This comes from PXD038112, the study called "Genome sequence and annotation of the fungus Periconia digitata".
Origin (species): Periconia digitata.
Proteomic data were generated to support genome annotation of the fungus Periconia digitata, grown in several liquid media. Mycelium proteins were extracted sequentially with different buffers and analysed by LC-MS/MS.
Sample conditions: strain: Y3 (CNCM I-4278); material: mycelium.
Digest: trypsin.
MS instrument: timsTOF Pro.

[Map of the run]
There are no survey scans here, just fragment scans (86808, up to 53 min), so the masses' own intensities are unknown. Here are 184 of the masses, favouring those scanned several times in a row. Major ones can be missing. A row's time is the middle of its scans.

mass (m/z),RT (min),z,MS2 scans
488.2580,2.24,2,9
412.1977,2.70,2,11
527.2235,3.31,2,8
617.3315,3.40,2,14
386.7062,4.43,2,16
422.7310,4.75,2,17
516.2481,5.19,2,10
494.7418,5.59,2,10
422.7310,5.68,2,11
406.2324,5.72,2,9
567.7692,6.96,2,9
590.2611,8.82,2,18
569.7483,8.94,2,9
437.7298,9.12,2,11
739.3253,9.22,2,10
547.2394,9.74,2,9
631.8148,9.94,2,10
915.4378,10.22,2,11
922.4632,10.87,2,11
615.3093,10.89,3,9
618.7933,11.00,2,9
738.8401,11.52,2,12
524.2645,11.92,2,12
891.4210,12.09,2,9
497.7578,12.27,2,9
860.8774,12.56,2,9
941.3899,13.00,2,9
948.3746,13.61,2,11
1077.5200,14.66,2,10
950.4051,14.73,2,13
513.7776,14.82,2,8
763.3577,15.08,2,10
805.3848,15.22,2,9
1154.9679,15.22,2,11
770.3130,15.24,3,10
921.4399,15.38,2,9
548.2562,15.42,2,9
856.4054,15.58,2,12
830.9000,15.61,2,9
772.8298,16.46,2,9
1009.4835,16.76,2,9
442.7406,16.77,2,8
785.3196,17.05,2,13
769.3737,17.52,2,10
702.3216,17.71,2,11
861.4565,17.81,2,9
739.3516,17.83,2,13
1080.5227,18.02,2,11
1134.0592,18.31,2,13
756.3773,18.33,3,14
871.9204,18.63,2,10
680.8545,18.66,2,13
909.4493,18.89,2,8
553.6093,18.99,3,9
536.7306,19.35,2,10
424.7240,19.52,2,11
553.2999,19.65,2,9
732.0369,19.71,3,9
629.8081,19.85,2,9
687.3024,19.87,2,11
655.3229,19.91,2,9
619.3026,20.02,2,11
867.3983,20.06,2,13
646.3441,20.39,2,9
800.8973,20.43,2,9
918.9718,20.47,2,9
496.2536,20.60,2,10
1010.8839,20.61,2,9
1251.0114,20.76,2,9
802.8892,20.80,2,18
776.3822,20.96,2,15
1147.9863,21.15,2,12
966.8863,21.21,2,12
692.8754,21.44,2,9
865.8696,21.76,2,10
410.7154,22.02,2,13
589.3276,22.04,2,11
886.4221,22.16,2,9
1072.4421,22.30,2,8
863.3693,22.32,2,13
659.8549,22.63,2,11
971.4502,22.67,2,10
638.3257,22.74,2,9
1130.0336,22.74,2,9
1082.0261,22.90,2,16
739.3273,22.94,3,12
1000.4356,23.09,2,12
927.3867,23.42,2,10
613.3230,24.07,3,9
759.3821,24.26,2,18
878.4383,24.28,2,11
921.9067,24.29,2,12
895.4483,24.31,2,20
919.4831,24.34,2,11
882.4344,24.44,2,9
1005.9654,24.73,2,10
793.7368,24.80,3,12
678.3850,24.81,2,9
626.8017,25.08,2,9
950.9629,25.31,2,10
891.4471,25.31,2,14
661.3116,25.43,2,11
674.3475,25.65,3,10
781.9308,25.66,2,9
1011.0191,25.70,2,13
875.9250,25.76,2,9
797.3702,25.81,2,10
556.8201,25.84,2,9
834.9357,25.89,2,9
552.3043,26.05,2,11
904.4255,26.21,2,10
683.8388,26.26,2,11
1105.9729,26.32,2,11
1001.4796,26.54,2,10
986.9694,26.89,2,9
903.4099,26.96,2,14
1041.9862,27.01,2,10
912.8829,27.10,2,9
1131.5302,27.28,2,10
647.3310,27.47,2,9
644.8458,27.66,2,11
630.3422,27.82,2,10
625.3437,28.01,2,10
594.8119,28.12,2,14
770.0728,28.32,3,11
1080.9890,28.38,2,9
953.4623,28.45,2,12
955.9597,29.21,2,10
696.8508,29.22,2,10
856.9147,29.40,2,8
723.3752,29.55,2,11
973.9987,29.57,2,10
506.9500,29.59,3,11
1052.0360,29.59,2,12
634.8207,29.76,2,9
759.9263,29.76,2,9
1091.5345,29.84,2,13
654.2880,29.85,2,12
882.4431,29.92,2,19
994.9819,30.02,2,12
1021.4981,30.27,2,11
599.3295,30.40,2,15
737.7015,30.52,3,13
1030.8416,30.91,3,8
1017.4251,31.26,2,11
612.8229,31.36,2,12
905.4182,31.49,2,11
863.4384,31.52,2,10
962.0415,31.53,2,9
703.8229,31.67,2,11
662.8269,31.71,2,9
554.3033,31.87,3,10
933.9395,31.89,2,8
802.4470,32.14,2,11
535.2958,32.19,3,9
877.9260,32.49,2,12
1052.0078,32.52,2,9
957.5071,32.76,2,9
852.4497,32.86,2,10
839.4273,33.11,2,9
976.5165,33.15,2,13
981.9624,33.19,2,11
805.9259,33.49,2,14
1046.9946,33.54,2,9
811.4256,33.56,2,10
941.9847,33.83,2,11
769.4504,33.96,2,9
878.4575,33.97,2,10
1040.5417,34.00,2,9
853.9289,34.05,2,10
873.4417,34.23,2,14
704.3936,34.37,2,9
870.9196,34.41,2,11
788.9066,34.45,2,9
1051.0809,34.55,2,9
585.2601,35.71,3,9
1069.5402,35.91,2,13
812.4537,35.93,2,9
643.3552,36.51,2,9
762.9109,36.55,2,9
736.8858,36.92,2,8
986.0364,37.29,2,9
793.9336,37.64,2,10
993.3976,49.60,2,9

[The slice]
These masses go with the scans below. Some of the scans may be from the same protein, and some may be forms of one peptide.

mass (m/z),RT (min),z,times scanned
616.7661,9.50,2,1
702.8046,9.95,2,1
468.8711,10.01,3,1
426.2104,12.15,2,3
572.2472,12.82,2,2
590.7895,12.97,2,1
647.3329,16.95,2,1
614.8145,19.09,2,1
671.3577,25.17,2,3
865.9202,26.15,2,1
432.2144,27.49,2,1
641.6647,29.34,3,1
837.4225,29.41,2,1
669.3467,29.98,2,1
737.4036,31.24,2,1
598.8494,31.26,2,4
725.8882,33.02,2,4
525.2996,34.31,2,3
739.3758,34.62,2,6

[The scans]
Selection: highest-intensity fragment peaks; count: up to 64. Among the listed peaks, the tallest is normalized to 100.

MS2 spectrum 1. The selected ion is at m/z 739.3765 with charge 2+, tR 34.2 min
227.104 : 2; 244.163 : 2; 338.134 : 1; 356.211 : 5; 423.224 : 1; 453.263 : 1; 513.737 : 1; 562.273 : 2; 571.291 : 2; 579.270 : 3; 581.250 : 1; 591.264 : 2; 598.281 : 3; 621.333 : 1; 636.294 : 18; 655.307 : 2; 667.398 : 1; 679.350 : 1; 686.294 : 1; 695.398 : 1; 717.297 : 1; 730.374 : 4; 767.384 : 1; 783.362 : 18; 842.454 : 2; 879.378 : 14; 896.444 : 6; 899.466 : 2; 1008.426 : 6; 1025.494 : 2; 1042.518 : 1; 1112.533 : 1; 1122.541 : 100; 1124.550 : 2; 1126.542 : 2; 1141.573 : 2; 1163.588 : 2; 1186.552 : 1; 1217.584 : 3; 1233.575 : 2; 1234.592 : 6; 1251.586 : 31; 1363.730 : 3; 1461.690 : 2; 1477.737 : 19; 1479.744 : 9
Peaks accounted for:
ion	m/z
y10	1122.541
y11	1251.586
precursor	1477.737
y6	636.294
y7	783.362
b11	1234.592
y8	896.444
b3	356.211
precursor-H2O²⁺	730.374
y5	579.270
b7	842.454
y9	1025.494
b8	899.466
y11-H2O	1233.575
y2	244.163
b6	695.398
b4	453.263
a6	667.398
Best match: LIEPELFGGYDPK - secure, 99%
From: Fatty acid synthase subunit alpha (PDIGIT_LOCUS13350, A0A9W4UQV6)

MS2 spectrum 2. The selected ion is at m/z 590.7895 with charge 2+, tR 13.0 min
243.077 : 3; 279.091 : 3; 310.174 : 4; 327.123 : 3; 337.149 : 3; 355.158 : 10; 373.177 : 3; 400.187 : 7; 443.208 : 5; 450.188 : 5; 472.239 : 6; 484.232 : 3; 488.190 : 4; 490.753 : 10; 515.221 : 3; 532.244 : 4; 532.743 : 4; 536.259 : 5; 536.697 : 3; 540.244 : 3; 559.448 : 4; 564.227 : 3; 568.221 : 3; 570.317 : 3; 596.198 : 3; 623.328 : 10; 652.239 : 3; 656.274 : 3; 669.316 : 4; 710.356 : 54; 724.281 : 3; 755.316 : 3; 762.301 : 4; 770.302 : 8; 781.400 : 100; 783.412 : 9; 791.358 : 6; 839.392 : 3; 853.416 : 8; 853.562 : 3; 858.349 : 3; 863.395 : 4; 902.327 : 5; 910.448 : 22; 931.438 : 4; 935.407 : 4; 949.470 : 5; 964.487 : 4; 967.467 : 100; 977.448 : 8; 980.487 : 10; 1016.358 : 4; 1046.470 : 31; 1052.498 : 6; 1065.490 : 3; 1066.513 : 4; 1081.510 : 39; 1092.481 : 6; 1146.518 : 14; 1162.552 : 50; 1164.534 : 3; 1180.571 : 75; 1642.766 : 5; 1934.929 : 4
Peaks accounted for:
ion	m/z
y9	967.467
y7	781.400
precursor	1180.571
y6	710.356
y10	1081.510
y8	910.448
y5	623.328
b9-H2O	853.416
b4	400.187
y9-H2O	949.470
y10-NH3²⁺	532.743
y10-H2O²⁺	532.244
y2	310.174
y9²⁺	484.232
b6-H2O	540.244
Best match: VNGEASEALYK - secure, 99%
From: Fatty acid synthase subunit alpha (PDIGIT_LOCUS13350, A0A9W4UQV6)

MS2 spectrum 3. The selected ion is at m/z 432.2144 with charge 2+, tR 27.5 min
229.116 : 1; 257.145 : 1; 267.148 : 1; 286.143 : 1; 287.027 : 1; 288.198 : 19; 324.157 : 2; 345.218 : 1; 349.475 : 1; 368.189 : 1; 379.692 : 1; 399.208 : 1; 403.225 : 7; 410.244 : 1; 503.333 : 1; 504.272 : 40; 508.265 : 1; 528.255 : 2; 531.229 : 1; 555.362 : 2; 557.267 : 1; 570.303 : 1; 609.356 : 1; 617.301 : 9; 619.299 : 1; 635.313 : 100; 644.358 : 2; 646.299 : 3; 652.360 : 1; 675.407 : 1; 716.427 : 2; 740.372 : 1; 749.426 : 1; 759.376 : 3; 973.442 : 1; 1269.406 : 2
Peaks accounted for:
ion	m/z
y5	635.313
y4	504.272
y2	288.198
y5-H2O	617.301
y3	403.225
b2	229.116
Best match: DLMTDLR - secure, 98%
From: Fatty acid synthase subunit alpha (PDIGIT_LOCUS13350, A0A9W4UQV6)

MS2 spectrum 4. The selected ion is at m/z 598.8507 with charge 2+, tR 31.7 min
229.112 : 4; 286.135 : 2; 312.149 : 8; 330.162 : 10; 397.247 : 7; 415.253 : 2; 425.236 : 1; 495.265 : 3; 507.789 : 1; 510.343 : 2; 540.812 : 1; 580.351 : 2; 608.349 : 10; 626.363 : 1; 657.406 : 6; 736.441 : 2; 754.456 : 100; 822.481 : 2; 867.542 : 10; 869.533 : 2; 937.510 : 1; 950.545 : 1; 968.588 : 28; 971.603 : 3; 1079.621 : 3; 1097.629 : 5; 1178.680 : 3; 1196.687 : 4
Peaks accounted for:
ion	m/z
y6	754.456
y8	968.588
y7	867.542
b3	330.162
PFLHL internal	608.349
y5	657.406
y9	1097.629
y9-H2O	1079.621
y4	510.343
b4-H2O	425.236
b8	937.510
Best match: VETIPFLHLK - secure, 99%
From: Fatty acid synthase subunit alpha (PDIGIT_LOCUS13350, A0A9W4UQV6)

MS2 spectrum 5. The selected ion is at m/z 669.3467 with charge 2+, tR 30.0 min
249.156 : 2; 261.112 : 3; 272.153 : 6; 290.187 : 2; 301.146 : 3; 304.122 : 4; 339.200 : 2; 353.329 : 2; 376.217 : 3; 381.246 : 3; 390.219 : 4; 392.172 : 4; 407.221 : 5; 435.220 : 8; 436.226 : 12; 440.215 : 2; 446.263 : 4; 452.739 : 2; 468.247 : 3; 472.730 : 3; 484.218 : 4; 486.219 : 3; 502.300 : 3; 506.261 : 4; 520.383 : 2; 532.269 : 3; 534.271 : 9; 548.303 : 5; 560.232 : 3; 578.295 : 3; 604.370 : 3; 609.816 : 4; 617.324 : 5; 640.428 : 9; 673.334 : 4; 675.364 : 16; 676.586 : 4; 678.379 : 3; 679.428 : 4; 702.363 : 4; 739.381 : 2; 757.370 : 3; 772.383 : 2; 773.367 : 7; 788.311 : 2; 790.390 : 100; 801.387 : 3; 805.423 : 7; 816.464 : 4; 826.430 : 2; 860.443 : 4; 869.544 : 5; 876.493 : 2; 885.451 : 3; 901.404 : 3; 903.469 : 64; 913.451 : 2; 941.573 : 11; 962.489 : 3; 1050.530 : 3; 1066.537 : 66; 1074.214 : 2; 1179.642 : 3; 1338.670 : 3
Peaks accounted for:
ion	m/z
y8	790.390
y10	1066.537
y9	903.469
y7	675.364
b4	435.220
y8-NH3	773.367
b5	548.303
y12-H2O²⁺	609.816
y4	376.217
y11	1179.642
b9	962.489
y9-H2O	885.451
y8-H2O	772.383
Best match: TGIYLDGLESAAK - secure, 99%
From: Fatty acid synthase subunit alpha (PDIGIT_LOCUS13350, A0A9W4UQV6)

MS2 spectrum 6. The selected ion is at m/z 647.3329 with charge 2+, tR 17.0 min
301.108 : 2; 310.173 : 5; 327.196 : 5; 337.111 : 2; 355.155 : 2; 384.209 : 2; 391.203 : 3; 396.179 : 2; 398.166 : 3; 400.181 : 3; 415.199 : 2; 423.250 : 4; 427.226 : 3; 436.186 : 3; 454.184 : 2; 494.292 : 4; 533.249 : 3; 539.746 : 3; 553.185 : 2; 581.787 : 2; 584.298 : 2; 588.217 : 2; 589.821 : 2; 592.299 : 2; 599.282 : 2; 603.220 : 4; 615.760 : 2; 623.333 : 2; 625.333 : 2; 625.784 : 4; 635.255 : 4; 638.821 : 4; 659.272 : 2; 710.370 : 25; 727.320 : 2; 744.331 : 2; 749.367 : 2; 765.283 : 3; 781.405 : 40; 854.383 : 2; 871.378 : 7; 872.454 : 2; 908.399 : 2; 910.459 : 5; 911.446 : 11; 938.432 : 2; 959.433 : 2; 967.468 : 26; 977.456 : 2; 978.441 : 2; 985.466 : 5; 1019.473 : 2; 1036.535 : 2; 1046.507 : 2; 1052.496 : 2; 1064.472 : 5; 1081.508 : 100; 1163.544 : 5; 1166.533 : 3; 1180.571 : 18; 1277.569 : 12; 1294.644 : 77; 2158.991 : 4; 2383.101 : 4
Compared with scan 2, the neutral mass is about 113.09 Da heavier. Shared peaks include that scan's y2, y5, y6, y7, y9 and y10.
Peaks accounted for:
ion	m/z
y10	1081.508
y7	781.405
y9	967.468
y6	710.370
y11	1180.571
y10-NH3	1064.472
y11-NH3	1163.544
b3	327.196
y2	310.173
precursor-NH3²⁺	638.821
y3	423.250
y4	494.292
VNGE internal	400.181
y7²⁺	391.203
y11-H2O²⁺	581.787
y5	623.333
b9-NH3	854.383
b6	584.298
Best match: IVNGEASEALYK - secure, 99%
From: Fatty acid synthase subunit alpha (PDIGIT_LOCUS13350, A0A9W4UQV6)

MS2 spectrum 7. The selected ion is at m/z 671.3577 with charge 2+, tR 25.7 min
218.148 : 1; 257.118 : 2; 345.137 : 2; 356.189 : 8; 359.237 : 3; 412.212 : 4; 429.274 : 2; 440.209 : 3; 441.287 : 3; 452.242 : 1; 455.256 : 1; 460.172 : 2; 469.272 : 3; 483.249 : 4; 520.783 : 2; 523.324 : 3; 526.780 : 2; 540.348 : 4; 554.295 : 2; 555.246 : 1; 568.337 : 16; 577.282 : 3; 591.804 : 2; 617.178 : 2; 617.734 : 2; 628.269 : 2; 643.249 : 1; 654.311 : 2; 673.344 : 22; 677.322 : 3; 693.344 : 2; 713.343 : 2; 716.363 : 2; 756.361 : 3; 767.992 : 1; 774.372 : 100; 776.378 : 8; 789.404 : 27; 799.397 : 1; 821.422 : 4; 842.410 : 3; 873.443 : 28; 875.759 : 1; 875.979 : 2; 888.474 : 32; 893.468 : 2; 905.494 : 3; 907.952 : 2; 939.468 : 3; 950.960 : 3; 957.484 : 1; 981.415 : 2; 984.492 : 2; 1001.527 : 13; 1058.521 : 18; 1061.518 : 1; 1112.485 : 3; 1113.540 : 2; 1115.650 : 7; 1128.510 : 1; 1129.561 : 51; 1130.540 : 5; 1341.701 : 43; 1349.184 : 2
Peaks accounted for:
ion	m/z
y7	774.372
y11	1129.561
precursor	1341.701
y8	873.443
y10	1058.521
b6	568.337
VAGQ internal	356.189
a6	540.348
b5	469.272
y6	677.322
y7-H2O	756.361
PTGWDA internal	628.269
b5-NH3	452.242
y2	218.148
Best match: LVAGQVPTGWDAK - secure, 99%
From: Fatty acid synthase subunit alpha (PDIGIT_LOCUS13350, A0A9W4UQV6)

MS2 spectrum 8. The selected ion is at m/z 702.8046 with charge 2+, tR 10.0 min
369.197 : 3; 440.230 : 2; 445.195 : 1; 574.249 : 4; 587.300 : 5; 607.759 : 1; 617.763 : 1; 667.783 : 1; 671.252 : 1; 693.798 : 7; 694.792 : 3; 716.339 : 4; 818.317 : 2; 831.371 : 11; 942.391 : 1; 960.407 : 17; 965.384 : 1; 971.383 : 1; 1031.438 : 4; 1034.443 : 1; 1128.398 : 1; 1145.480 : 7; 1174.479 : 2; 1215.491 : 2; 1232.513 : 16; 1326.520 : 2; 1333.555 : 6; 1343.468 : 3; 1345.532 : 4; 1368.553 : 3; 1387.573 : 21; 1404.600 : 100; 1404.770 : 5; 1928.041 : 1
Peaks accounted for:
ion	m/z
precursor	1404.600
y8	960.407
y11	1232.513
y7	831.371
y10	1145.480
precursor-H2O²⁺	693.798
y12	1333.555
y5	587.300
y9	1031.438
b6	574.249
y6	716.339
y3	369.197
y11-NH3	1215.491
y4	440.230
b8	818.317
y11-H2O²⁺	607.759
b9	965.384
y8-H2O	942.391
b5	445.195
b7-H2O	671.252
Best match: ATSNAEDEFAHGR - secure, 99%
From: Fatty acid synthase subunit alpha (PDIGIT_LOCUS13350, A0A9W4UQV6)

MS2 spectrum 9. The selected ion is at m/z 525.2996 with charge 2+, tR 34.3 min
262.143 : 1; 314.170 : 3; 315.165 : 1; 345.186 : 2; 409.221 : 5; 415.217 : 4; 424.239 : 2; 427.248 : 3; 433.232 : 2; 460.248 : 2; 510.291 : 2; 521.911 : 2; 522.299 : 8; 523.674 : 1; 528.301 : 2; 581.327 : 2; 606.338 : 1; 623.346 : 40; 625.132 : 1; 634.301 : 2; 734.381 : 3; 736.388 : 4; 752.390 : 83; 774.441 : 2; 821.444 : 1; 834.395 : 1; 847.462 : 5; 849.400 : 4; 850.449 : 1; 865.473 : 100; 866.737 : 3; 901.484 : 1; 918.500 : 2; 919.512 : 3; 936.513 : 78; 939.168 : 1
Peaks accounted for:
ion	m/z
y7	865.473
y6	752.390
y8	936.513
y5	623.346
y4	522.299
y7-H2O	847.462
y3	409.221
ALET internal	415.217
b4	427.248
y6-H2O	734.381
ALE internal	314.170
b5	528.301
y8-NH3²⁺	460.248
y7-H2O²⁺	424.239
b5-H2O	510.291
y7²⁺	433.232
y8-H2O	918.500
Best match: IALETLFSR - secure, 99%
From: Fatty acid synthase subunit alpha (PDIGIT_LOCUS13350, A0A9W4UQV6)

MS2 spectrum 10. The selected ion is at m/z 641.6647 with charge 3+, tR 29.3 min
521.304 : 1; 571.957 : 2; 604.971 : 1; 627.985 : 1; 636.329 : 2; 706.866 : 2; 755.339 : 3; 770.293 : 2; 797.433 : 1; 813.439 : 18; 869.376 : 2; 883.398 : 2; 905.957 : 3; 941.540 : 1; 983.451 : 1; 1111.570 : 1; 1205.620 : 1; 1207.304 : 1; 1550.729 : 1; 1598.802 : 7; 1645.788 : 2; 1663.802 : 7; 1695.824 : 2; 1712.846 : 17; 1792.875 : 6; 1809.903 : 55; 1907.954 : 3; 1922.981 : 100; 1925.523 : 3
Peaks accounted for:
ion	m/z
precursor	1922.981
y15	1809.903
y7	813.439
y14	1712.846
y13	1598.802
b14	1663.802
y15-NH3	1792.875
b7	883.398
b14-H2O	1645.788
y14-NH3	1695.824
y12²⁺	706.866
y8	941.540
Best match: LPNWENEVKPLNNDLK - secure, 99%
From: Fatty acid synthase subunit alpha (PDIGIT_LOCUS13350, A0A9W4UQV6)

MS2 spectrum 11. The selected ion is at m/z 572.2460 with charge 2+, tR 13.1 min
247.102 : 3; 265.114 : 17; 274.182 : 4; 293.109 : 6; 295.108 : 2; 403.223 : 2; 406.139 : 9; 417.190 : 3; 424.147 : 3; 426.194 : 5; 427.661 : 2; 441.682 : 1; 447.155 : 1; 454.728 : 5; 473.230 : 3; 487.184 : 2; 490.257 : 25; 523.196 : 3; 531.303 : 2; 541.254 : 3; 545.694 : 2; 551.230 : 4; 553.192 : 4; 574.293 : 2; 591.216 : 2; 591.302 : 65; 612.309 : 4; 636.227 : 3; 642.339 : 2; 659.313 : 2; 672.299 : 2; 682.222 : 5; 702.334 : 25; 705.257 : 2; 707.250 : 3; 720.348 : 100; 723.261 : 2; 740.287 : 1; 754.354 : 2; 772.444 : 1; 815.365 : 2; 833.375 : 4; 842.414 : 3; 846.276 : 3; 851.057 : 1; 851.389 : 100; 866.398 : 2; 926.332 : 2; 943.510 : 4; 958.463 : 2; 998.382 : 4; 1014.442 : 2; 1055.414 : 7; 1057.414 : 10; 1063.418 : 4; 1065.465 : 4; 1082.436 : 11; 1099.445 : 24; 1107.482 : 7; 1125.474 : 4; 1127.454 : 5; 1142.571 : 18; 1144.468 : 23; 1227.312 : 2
Peaks accounted for:
ion	m/z
y7	851.389
y6	720.348
y5	591.302
y4	490.257
y6-H2O	702.334
a2	265.114
b3-H2O	406.139
b2	293.109
y7²⁺	426.194
y2	274.182
b4	553.192
y7-H2O	833.375
b3	424.147
y4-NH3	473.230
b5-H2O	636.227
y7-H2O²⁺	417.190
y8	1014.442
y3	403.223
b6-H2O	723.261
YM internal	295.108
Best match: EYMETSEVR - secure, 99%
From: Fatty acid synthase subunit alpha (PDIGIT_LOCUS13350, A0A9W4UQV6)

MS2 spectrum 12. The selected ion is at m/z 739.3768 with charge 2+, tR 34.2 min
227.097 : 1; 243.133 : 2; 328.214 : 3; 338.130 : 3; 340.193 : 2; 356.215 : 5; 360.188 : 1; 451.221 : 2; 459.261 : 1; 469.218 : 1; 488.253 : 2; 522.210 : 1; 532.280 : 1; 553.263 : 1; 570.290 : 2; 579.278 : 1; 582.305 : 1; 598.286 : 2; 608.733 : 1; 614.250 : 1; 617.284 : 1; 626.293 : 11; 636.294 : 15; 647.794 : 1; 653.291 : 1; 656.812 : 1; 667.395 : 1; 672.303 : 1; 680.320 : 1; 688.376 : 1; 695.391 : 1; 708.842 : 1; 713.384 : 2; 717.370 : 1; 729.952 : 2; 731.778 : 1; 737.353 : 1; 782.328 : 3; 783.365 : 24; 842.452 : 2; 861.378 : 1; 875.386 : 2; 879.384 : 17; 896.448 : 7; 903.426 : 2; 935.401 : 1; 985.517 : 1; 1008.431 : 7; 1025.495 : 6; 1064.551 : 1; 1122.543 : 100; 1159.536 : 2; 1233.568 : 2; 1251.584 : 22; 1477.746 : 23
The same precursor as scan 1 and at about the same time. Shared peaks include that scan's b7, y5, y6, y7, y8, y9, y10 and y11.
Peaks accounted for:
ion	m/z
y10	1122.543
y7	783.365
precursor	1477.746
y11	1251.584
y6	636.294
y11²⁺	626.293
y8	896.448
y9	1025.495
b3	356.215
IE internal	243.133
b7	842.452
y11-H2O	1233.568
y11-H2O²⁺	617.284
a6	667.395
y10-NH3²⁺	553.263
y5	579.278
b6	695.391
b5	582.305
Best match: LIEPELFGGYDPK - secure, 99%
From: Fatty acid synthase subunit alpha (PDIGIT_LOCUS13350, A0A9W4UQV6)

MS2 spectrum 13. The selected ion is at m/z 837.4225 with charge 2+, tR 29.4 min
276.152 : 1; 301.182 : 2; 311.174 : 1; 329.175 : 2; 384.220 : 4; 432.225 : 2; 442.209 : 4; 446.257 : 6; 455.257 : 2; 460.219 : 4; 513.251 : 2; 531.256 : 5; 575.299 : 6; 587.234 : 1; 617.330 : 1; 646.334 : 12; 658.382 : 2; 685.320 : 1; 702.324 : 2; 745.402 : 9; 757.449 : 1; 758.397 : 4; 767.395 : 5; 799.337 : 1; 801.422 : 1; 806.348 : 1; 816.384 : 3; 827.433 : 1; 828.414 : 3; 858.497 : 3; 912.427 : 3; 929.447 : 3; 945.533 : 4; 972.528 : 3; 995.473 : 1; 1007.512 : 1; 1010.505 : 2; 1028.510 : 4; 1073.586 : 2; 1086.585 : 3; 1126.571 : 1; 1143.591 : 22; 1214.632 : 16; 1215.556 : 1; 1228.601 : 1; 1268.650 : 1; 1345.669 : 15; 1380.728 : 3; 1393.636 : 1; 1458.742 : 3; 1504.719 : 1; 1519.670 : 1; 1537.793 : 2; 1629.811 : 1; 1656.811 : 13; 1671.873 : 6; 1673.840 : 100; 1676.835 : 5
Peaks accounted for:
ion	m/z
precursor	1673.840
y11	1143.591
y12	1214.632
y13	1345.669
y6	646.334
y7	745.402
y5	575.299
y4	446.257
b6	531.256
b5-H2O	442.209
b11	1028.510
b5	460.219
y15²⁺	758.397
b10	929.447
b10-NH3	912.427
y9	972.528
precursor-H2O²⁺	828.414
y10	1086.585
y14	1458.742
y8	858.497
a4	301.182
b6-H2O	513.251
a5	432.225
b11-H2O	1010.505
b4	329.175
b8	702.324
y2	276.152
y11-NH3	1126.571
b13	1228.601
b9-NH3	799.337
b4-H2O	311.174
Best match: GTGLMAGNNIVAEGIEK - secure, 99%
From: Fatty acid synthase subunit alpha (PDIGIT_LOCUS13350, A0A9W4UQV6)

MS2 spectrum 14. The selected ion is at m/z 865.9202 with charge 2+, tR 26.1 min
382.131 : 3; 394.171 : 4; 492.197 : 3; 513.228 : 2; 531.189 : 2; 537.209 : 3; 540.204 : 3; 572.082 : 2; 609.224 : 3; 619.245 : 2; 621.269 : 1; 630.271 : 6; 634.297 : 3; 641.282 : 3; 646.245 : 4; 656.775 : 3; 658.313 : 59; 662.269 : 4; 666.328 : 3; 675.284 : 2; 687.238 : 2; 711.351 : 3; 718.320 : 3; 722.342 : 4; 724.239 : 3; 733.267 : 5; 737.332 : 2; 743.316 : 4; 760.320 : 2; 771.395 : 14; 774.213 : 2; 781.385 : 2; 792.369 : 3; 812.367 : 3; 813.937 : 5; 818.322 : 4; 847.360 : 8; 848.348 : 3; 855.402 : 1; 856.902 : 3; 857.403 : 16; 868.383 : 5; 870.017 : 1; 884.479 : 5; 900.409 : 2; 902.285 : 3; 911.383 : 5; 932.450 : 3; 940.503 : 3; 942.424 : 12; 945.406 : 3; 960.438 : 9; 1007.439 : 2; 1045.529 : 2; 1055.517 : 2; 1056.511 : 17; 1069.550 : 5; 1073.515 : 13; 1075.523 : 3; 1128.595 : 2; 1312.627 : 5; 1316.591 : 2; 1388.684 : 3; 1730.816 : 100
Peaks accounted for:
ion	m/z
precursor	1730.816
y6	658.313
b10-NH3	1056.511
precursor-NH3²⁺	857.403
y7	771.395
b10	1073.515
b9-H2O	942.424
b9	960.438
b8	847.360
y12	1312.627
y8	884.479
y10	1069.550
b6	662.269
y13²⁺	722.342
precursor-H2O²⁺	856.902
y6-NH3	641.282
a10	1045.529
b10-H2O	1055.517
Best match: SLSMNEGQIIPNENGK - probable, 90%
From: Fatty acid synthase subunit alpha (PDIGIT_LOCUS13350, A0A9W4UQV6)

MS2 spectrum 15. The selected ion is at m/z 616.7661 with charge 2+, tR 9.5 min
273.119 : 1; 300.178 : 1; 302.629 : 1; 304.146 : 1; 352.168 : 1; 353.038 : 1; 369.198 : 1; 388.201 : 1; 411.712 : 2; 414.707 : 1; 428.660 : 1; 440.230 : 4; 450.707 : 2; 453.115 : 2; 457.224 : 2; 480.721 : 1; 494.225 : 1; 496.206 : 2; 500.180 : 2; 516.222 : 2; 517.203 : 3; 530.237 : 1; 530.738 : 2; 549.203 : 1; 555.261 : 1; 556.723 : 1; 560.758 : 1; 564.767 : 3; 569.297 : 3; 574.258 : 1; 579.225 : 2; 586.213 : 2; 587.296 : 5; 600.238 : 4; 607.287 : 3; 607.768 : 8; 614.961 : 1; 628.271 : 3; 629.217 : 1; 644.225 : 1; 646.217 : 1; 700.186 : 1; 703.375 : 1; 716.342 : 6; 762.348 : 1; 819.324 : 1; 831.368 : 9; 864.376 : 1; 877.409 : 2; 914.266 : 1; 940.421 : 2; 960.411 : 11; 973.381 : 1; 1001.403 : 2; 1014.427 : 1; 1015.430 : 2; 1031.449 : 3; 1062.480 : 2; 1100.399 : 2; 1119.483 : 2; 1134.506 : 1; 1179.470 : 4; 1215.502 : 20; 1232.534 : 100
Against scan 8, this peptide measures about 172.08 Da lighter. Shared peaks include that scan's y3, y4, y5, y6, y7, y8 and y9. Shifted by that mass: that scan's b5 to 273.119 (b3 here).
Peaks accounted for:
ion	m/z
y8	960.411
y7	831.368
precursor-H2O²⁺	607.768
y6	716.342
y5	587.296
y4	440.230
y9	1031.449
b9	1001.403
y9²⁺	516.222
y3-NH3	352.168
b6	646.217
y9-NH3	1014.427
b6-NH3	629.217
y8²⁺	480.721
y3	369.198
b3	273.119
Best match: SNAEDEFAHGR - secure, 99%
From: Fatty acid synthase subunit alpha (PDIGIT_LOCUS13350, A0A9W4UQV6)

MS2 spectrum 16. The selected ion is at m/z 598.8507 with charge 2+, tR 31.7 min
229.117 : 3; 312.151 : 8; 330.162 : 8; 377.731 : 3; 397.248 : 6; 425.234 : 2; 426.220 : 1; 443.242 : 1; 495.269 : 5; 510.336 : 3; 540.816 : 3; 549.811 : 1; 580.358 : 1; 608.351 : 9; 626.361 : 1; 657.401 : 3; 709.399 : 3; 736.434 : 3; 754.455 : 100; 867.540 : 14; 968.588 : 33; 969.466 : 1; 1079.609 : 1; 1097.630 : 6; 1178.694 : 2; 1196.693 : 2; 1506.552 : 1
The same precursor as scan 4 and at about the same time. Recurring here: that scan's b3, y4, y5, y6, y7, y8 and y9.
Peaks accounted for:
ion	m/z
y6	754.455
y8	968.588
y7	867.540
PFLHL internal	608.351
b3-H2O	312.151
b3	330.162
y9	1097.630
y3	397.248
PFLH internal	495.269
y4	510.336
b2	229.117
y6²⁺	377.731
y5	657.401
precursor	1196.693
b4-H2O	425.234
b4	443.242
y9-H2O	1079.609
Best match: VETIPFLHLK - secure, 99%
From: Fatty acid synthase subunit alpha (PDIGIT_LOCUS13350, A0A9W4UQV6)

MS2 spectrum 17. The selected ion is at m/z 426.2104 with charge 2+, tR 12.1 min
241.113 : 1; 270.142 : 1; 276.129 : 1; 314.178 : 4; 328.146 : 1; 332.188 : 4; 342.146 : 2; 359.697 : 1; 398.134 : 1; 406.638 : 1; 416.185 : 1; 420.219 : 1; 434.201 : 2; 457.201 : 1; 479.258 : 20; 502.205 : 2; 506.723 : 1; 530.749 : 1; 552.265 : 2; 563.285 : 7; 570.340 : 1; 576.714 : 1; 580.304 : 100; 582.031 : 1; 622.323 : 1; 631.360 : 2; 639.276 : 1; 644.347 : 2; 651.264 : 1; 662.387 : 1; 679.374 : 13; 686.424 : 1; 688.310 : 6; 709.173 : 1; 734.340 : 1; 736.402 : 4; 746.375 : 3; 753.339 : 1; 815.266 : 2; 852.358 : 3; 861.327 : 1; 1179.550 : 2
Peaks accounted for:
ion	m/z
y5	580.304
y4	479.258
y6	679.374
y5-NH3	563.285
y3-H2O	314.178
y7	736.402
y3	332.188
TFQG internal	434.201
y7-H2O²⁺	359.697
Best match: DGVTFQGK - secure, 99%
From: Fatty acid synthase subunit alpha (PDIGIT_LOCUS13350, A0A9W4UQV6)

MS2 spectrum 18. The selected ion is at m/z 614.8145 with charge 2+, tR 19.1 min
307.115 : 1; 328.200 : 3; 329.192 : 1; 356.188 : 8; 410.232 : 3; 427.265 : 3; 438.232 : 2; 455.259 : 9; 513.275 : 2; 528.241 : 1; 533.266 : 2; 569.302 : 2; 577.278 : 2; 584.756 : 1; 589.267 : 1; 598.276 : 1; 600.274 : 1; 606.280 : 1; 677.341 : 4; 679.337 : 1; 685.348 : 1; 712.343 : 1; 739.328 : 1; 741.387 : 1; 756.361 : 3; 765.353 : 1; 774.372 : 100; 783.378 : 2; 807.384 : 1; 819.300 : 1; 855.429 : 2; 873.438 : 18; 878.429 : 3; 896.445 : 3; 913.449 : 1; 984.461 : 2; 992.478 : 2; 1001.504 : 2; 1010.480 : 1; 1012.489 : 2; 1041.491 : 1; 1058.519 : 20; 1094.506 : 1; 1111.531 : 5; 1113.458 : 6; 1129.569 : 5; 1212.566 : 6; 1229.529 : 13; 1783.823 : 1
Compared with scan 7, this peptide measures about 113.09 Da lighter. The peaks in common include that scan's y7, y8, y10 and y11. Shifted by that mass: that scan's b5 to 356.188 (b4 here), b6 to 455.259 (b5 here).
Peaks accounted for:
ion	m/z
y7	774.372
y10	1058.519
y8	873.438
b5	455.259
b4	356.188
y11	1129.569
y11-H2O	1111.531
a5	427.265
y7-H2O	756.361
b9	896.445
b9-H2O	878.429
y9	1001.504
y8-H2O	855.429
y9-NH3	984.461
b5-NH3	438.232
y10-NH3	1041.491
Best match: VAGQVPTGWDAK - secure, 99%
From: Fatty acid synthase subunit alpha (PDIGIT_LOCUS13350, A0A9W4UQV6)

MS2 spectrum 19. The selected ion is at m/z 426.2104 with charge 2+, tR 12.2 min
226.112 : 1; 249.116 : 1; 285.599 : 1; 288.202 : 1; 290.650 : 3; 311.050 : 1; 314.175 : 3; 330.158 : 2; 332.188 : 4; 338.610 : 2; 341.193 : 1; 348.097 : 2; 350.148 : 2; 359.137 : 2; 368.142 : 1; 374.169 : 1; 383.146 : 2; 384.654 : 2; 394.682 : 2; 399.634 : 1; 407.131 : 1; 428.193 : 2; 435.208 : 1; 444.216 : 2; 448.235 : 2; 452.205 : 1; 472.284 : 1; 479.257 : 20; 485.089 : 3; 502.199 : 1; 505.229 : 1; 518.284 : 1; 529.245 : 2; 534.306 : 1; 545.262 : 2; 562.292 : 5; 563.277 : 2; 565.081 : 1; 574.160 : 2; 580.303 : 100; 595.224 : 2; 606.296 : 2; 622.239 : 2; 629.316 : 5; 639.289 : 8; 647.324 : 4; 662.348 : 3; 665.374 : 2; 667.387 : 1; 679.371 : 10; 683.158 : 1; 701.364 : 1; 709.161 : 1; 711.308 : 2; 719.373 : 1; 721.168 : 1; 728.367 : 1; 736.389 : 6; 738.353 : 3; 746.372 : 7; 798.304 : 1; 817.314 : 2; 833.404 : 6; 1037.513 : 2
The same precursor as scan 17 and at about the same time. Recurring here: scan 17's y3, y4, y5, y6 and y7.
Peaks accounted for:
ion	m/z
y5	580.303
y4	479.257
y6	679.371
y7	736.389
y5-H2O	562.292
y3	332.188
y6-NH3	662.348
y5-NH3	563.277
Best match: DGVTFQGK - secure, 99%
From: Fatty acid synthase subunit alpha (PDIGIT_LOCUS13350, A0A9W4UQV6)

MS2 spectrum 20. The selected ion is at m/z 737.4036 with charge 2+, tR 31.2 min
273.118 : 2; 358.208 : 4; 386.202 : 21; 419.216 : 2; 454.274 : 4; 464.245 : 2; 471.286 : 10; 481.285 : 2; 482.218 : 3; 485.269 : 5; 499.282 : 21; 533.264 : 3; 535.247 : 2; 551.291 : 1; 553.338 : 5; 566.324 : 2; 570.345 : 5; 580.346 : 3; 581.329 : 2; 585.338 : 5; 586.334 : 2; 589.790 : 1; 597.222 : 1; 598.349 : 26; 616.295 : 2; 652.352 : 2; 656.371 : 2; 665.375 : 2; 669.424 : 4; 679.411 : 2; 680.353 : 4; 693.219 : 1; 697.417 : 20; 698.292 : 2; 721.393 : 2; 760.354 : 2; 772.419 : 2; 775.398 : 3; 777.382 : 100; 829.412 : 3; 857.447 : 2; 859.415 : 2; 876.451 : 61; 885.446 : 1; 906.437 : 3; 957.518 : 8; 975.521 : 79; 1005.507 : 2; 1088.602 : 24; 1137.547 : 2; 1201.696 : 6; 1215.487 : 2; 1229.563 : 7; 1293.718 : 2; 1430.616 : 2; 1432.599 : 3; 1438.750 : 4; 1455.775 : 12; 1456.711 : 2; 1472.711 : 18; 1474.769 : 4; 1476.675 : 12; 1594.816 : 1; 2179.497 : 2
Peaks accounted for:
ion	m/z
y7	777.382
y9	975.521
y8	876.451
b6	598.349
y10	1088.602
b4	386.202
b5	499.282
b7	697.417
a5	471.286
y9-H2O	957.518
y11	1201.696
a4	358.208
a7	669.424
b6-H2O	580.346
y5	533.264
b7-H2O	679.411
b3	273.118
y4	419.216
y12²⁺	665.375
y8-NH3	859.415
y12-H2O²⁺	656.371
y7-NH3	760.354
b6-NH3	581.329
Best match: GSQLIVVPFNQGSK - secure, 99%
From: Fatty acid synthase subunit alpha (PDIGIT_LOCUS13350, A0A9W4UQV6)
Probably co-isolated: DIELVMQQASVSR, 2+, precursor 738.38. Ions: y7 775.398, b7 829.412, y8 906.437, y9 1005.507

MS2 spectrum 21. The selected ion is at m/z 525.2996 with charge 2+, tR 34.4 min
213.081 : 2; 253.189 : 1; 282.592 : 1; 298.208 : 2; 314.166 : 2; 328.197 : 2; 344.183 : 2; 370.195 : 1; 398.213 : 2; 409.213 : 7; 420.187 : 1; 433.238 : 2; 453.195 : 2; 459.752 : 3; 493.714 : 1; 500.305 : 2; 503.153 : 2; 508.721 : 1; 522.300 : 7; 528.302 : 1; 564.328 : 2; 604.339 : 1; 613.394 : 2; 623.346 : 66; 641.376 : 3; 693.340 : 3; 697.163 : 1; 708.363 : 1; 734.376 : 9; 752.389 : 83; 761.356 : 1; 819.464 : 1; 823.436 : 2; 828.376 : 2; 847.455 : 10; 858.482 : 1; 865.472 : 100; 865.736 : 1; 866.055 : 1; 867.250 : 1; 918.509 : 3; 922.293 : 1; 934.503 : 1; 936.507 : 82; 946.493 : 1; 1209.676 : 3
Same precursor as scan 9 and at about the same time. Recurring here: that scan's b5, y3, y4, y5, y6, y7, y7²⁺ and y8.
Peaks accounted for:
ion	m/z
y7	865.472
y6	752.389
y8	936.507
y5	623.346
y7-H2O	847.455
y6-H2O	734.376
y4	522.300
y3	409.213
b6	641.376
y8-H2O²⁺	459.752
y8-H2O	918.509
b3	298.208
a5	500.305
y7²⁺	433.238
ALE internal	314.166
b5	528.302
Best match: IALETLFSR - secure, 99%
From: Fatty acid synthase subunit alpha (PDIGIT_LOCUS13350, A0A9W4UQV6)

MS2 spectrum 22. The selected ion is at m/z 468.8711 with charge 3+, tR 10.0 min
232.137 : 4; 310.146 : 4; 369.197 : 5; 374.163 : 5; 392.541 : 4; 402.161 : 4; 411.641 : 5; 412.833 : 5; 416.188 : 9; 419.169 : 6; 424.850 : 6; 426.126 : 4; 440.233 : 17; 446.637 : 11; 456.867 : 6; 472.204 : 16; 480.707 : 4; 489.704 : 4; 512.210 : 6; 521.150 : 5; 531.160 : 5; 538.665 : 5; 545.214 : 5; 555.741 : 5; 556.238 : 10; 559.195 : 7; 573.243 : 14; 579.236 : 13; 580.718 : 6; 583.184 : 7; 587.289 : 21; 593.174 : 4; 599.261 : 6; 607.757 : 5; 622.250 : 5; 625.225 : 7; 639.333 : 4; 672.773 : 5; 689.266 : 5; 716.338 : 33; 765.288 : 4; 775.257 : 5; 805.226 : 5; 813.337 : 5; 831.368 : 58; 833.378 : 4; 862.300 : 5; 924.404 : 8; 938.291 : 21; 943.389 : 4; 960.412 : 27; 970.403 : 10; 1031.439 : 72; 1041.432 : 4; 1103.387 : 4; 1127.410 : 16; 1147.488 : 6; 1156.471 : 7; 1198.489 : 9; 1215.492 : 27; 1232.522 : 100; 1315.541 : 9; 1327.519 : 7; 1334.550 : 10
Same neutral mass as scan 8, at another charge and at about the same time. Shared peaks include scan 8's y3, y4, y5, y6, y7, y8, y9 and y11.
Peaks accounted for:
ion	m/z
y11	1232.522
y9	1031.439
y7	831.368
y6	716.338
y8	960.412
y11-NH3	1215.492
y5	587.289
y4	440.233
y8-NH3²⁺	472.204
y10²⁺	573.243
b6-H2O	556.238
y12-H2O	1315.541
y7²⁺	416.188
b7	689.266
b4	374.163
y3	369.197
y11-H2O²⁺	607.757
y2	232.137
y8-NH3	943.389
y8²⁺	480.707
SNAE internal	402.161
Best match: ATSNAEDEFAHGR - secure, 99%
From: Fatty acid synthase subunit alpha (PDIGIT_LOCUS13350, A0A9W4UQV6)

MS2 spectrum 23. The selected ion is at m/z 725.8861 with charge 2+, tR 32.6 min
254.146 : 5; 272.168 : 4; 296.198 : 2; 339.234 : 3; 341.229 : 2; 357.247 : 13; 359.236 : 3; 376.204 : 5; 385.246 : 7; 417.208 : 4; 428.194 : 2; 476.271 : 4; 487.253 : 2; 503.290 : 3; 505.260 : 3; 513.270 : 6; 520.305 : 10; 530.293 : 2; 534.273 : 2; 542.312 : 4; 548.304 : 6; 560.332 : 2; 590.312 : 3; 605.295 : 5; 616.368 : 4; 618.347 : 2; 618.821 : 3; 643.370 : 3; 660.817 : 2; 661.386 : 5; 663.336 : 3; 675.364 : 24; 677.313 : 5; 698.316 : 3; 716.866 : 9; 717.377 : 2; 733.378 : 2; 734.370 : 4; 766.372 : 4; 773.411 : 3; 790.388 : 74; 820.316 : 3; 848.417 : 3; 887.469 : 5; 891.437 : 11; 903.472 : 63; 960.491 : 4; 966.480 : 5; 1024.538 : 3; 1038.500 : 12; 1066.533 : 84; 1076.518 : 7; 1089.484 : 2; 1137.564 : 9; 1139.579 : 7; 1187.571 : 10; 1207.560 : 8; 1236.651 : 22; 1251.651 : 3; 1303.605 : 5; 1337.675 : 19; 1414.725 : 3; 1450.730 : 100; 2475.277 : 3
Against scan 5, the neutral mass is about 113.08 Da heavier. The peaks in common include that scan's y7, y8, y9 and y10. Moved by the same mass: scan 5's b4 to 548.304 (b5 here), b5 to 661.386 (b6 here).
Peaks accounted for:
ion	m/z
y10	1066.533
y8	790.388
y9	903.472
y7	675.364
y12	1236.651
y13	1337.675
a4	357.247
b4	385.246
b5	548.304
b3-H2O	254.146
b6	661.386
y11²⁺	590.312
y5	505.260
y12²⁺	618.821
b6-H2O	643.370
y5-H2O	487.253
b5-H2O	530.293
precursor-NH3²⁺	717.377
y6	618.347
Best match: LTGIYLDGLESAAK - secure, 99%
From: Fatty acid synthase subunit alpha (PDIGIT_LOCUS13350, A0A9W4UQV6)

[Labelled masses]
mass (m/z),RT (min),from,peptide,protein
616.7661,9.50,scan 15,SNAEDEFAHGR,Fatty acid synthase subunit alpha (A0A9W4UQV6)
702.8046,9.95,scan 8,ATSNAEDEFAHGR,Fatty acid synthase subunit alpha (A0A9W4UQV6)
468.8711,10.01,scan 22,ATSNAEDEFAHGR,Fatty acid synthase subunit alpha (A0A9W4UQV6)
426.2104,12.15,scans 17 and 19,DGVTFQGK,Fatty acid synthase subunit alpha (A0A9W4UQV6)
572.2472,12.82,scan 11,EYMETSEVR,Fatty acid synthase subunit alpha (A0A9W4UQV6)
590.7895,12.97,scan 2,VNGEASEALYK,Fatty acid synthase subunit alpha (A0A9W4UQV6)
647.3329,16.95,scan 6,IVNGEASEALYK,Fatty acid synthase subunit alpha (A0A9W4UQV6)
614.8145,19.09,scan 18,VAGQVPTGWDAK,Fatty acid synthase subunit alpha (A0A9W4UQV6)
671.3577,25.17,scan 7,LVAGQVPTGWDAK,Fatty acid synthase subunit alpha (A0A9W4UQV6)
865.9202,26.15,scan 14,SLSMNEGQIIPNENGK,Fatty acid synthase subunit alpha (A0A9W4UQV6)
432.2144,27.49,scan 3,DLMTDLR,Fatty acid synthase subunit alpha (A0A9W4UQV6)
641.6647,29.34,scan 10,LPNWENEVKPLNNDLK,Fatty acid synthase subunit alpha (A0A9W4UQV6)
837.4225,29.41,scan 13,GTGLMAGNNIVAEGIEK,Fatty acid synthase subunit alpha (A0A9W4UQV6)
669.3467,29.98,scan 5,TGIYLDGLESAAK,Fatty acid synthase subunit alpha (A0A9W4UQV6)
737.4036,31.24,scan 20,GSQLIVVPFNQGSK,Fatty acid synthase subunit alpha (A0A9W4UQV6)
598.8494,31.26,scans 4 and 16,VETIPFLHLK,Fatty acid synthase subunit alpha (A0A9W4UQV6)
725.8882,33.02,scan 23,LTGIYLDGLESAAK,Fatty acid synthase subunit alpha (A0A9W4UQV6)
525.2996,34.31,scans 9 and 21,IALETLFSR,Fatty acid synthase subunit alpha (A0A9W4UQV6)
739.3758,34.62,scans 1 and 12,LIEPELFGGYDPK,Fatty acid synthase subunit alpha (A0A9W4UQV6)

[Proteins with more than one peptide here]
- Scans 1, 2, 3, 4, 5, 6, 7, 8, 9, 10, 11, 12, 13, 14, 15, 16, 17, 18, 19, 20, 21, 22 and 23: 18 peptides of Fatty acid synthase subunit alpha (PDIGIT_LOCUS13350, A0A9W4UQV6). These scans cover residues 573-588, 610-619, 632-653, 706-719, 819-827, 849-865, 913-919, 921-929, 942-953, 970-985, 1080-1092, 1159-1171 and 1323-1335 of its 1862 residues.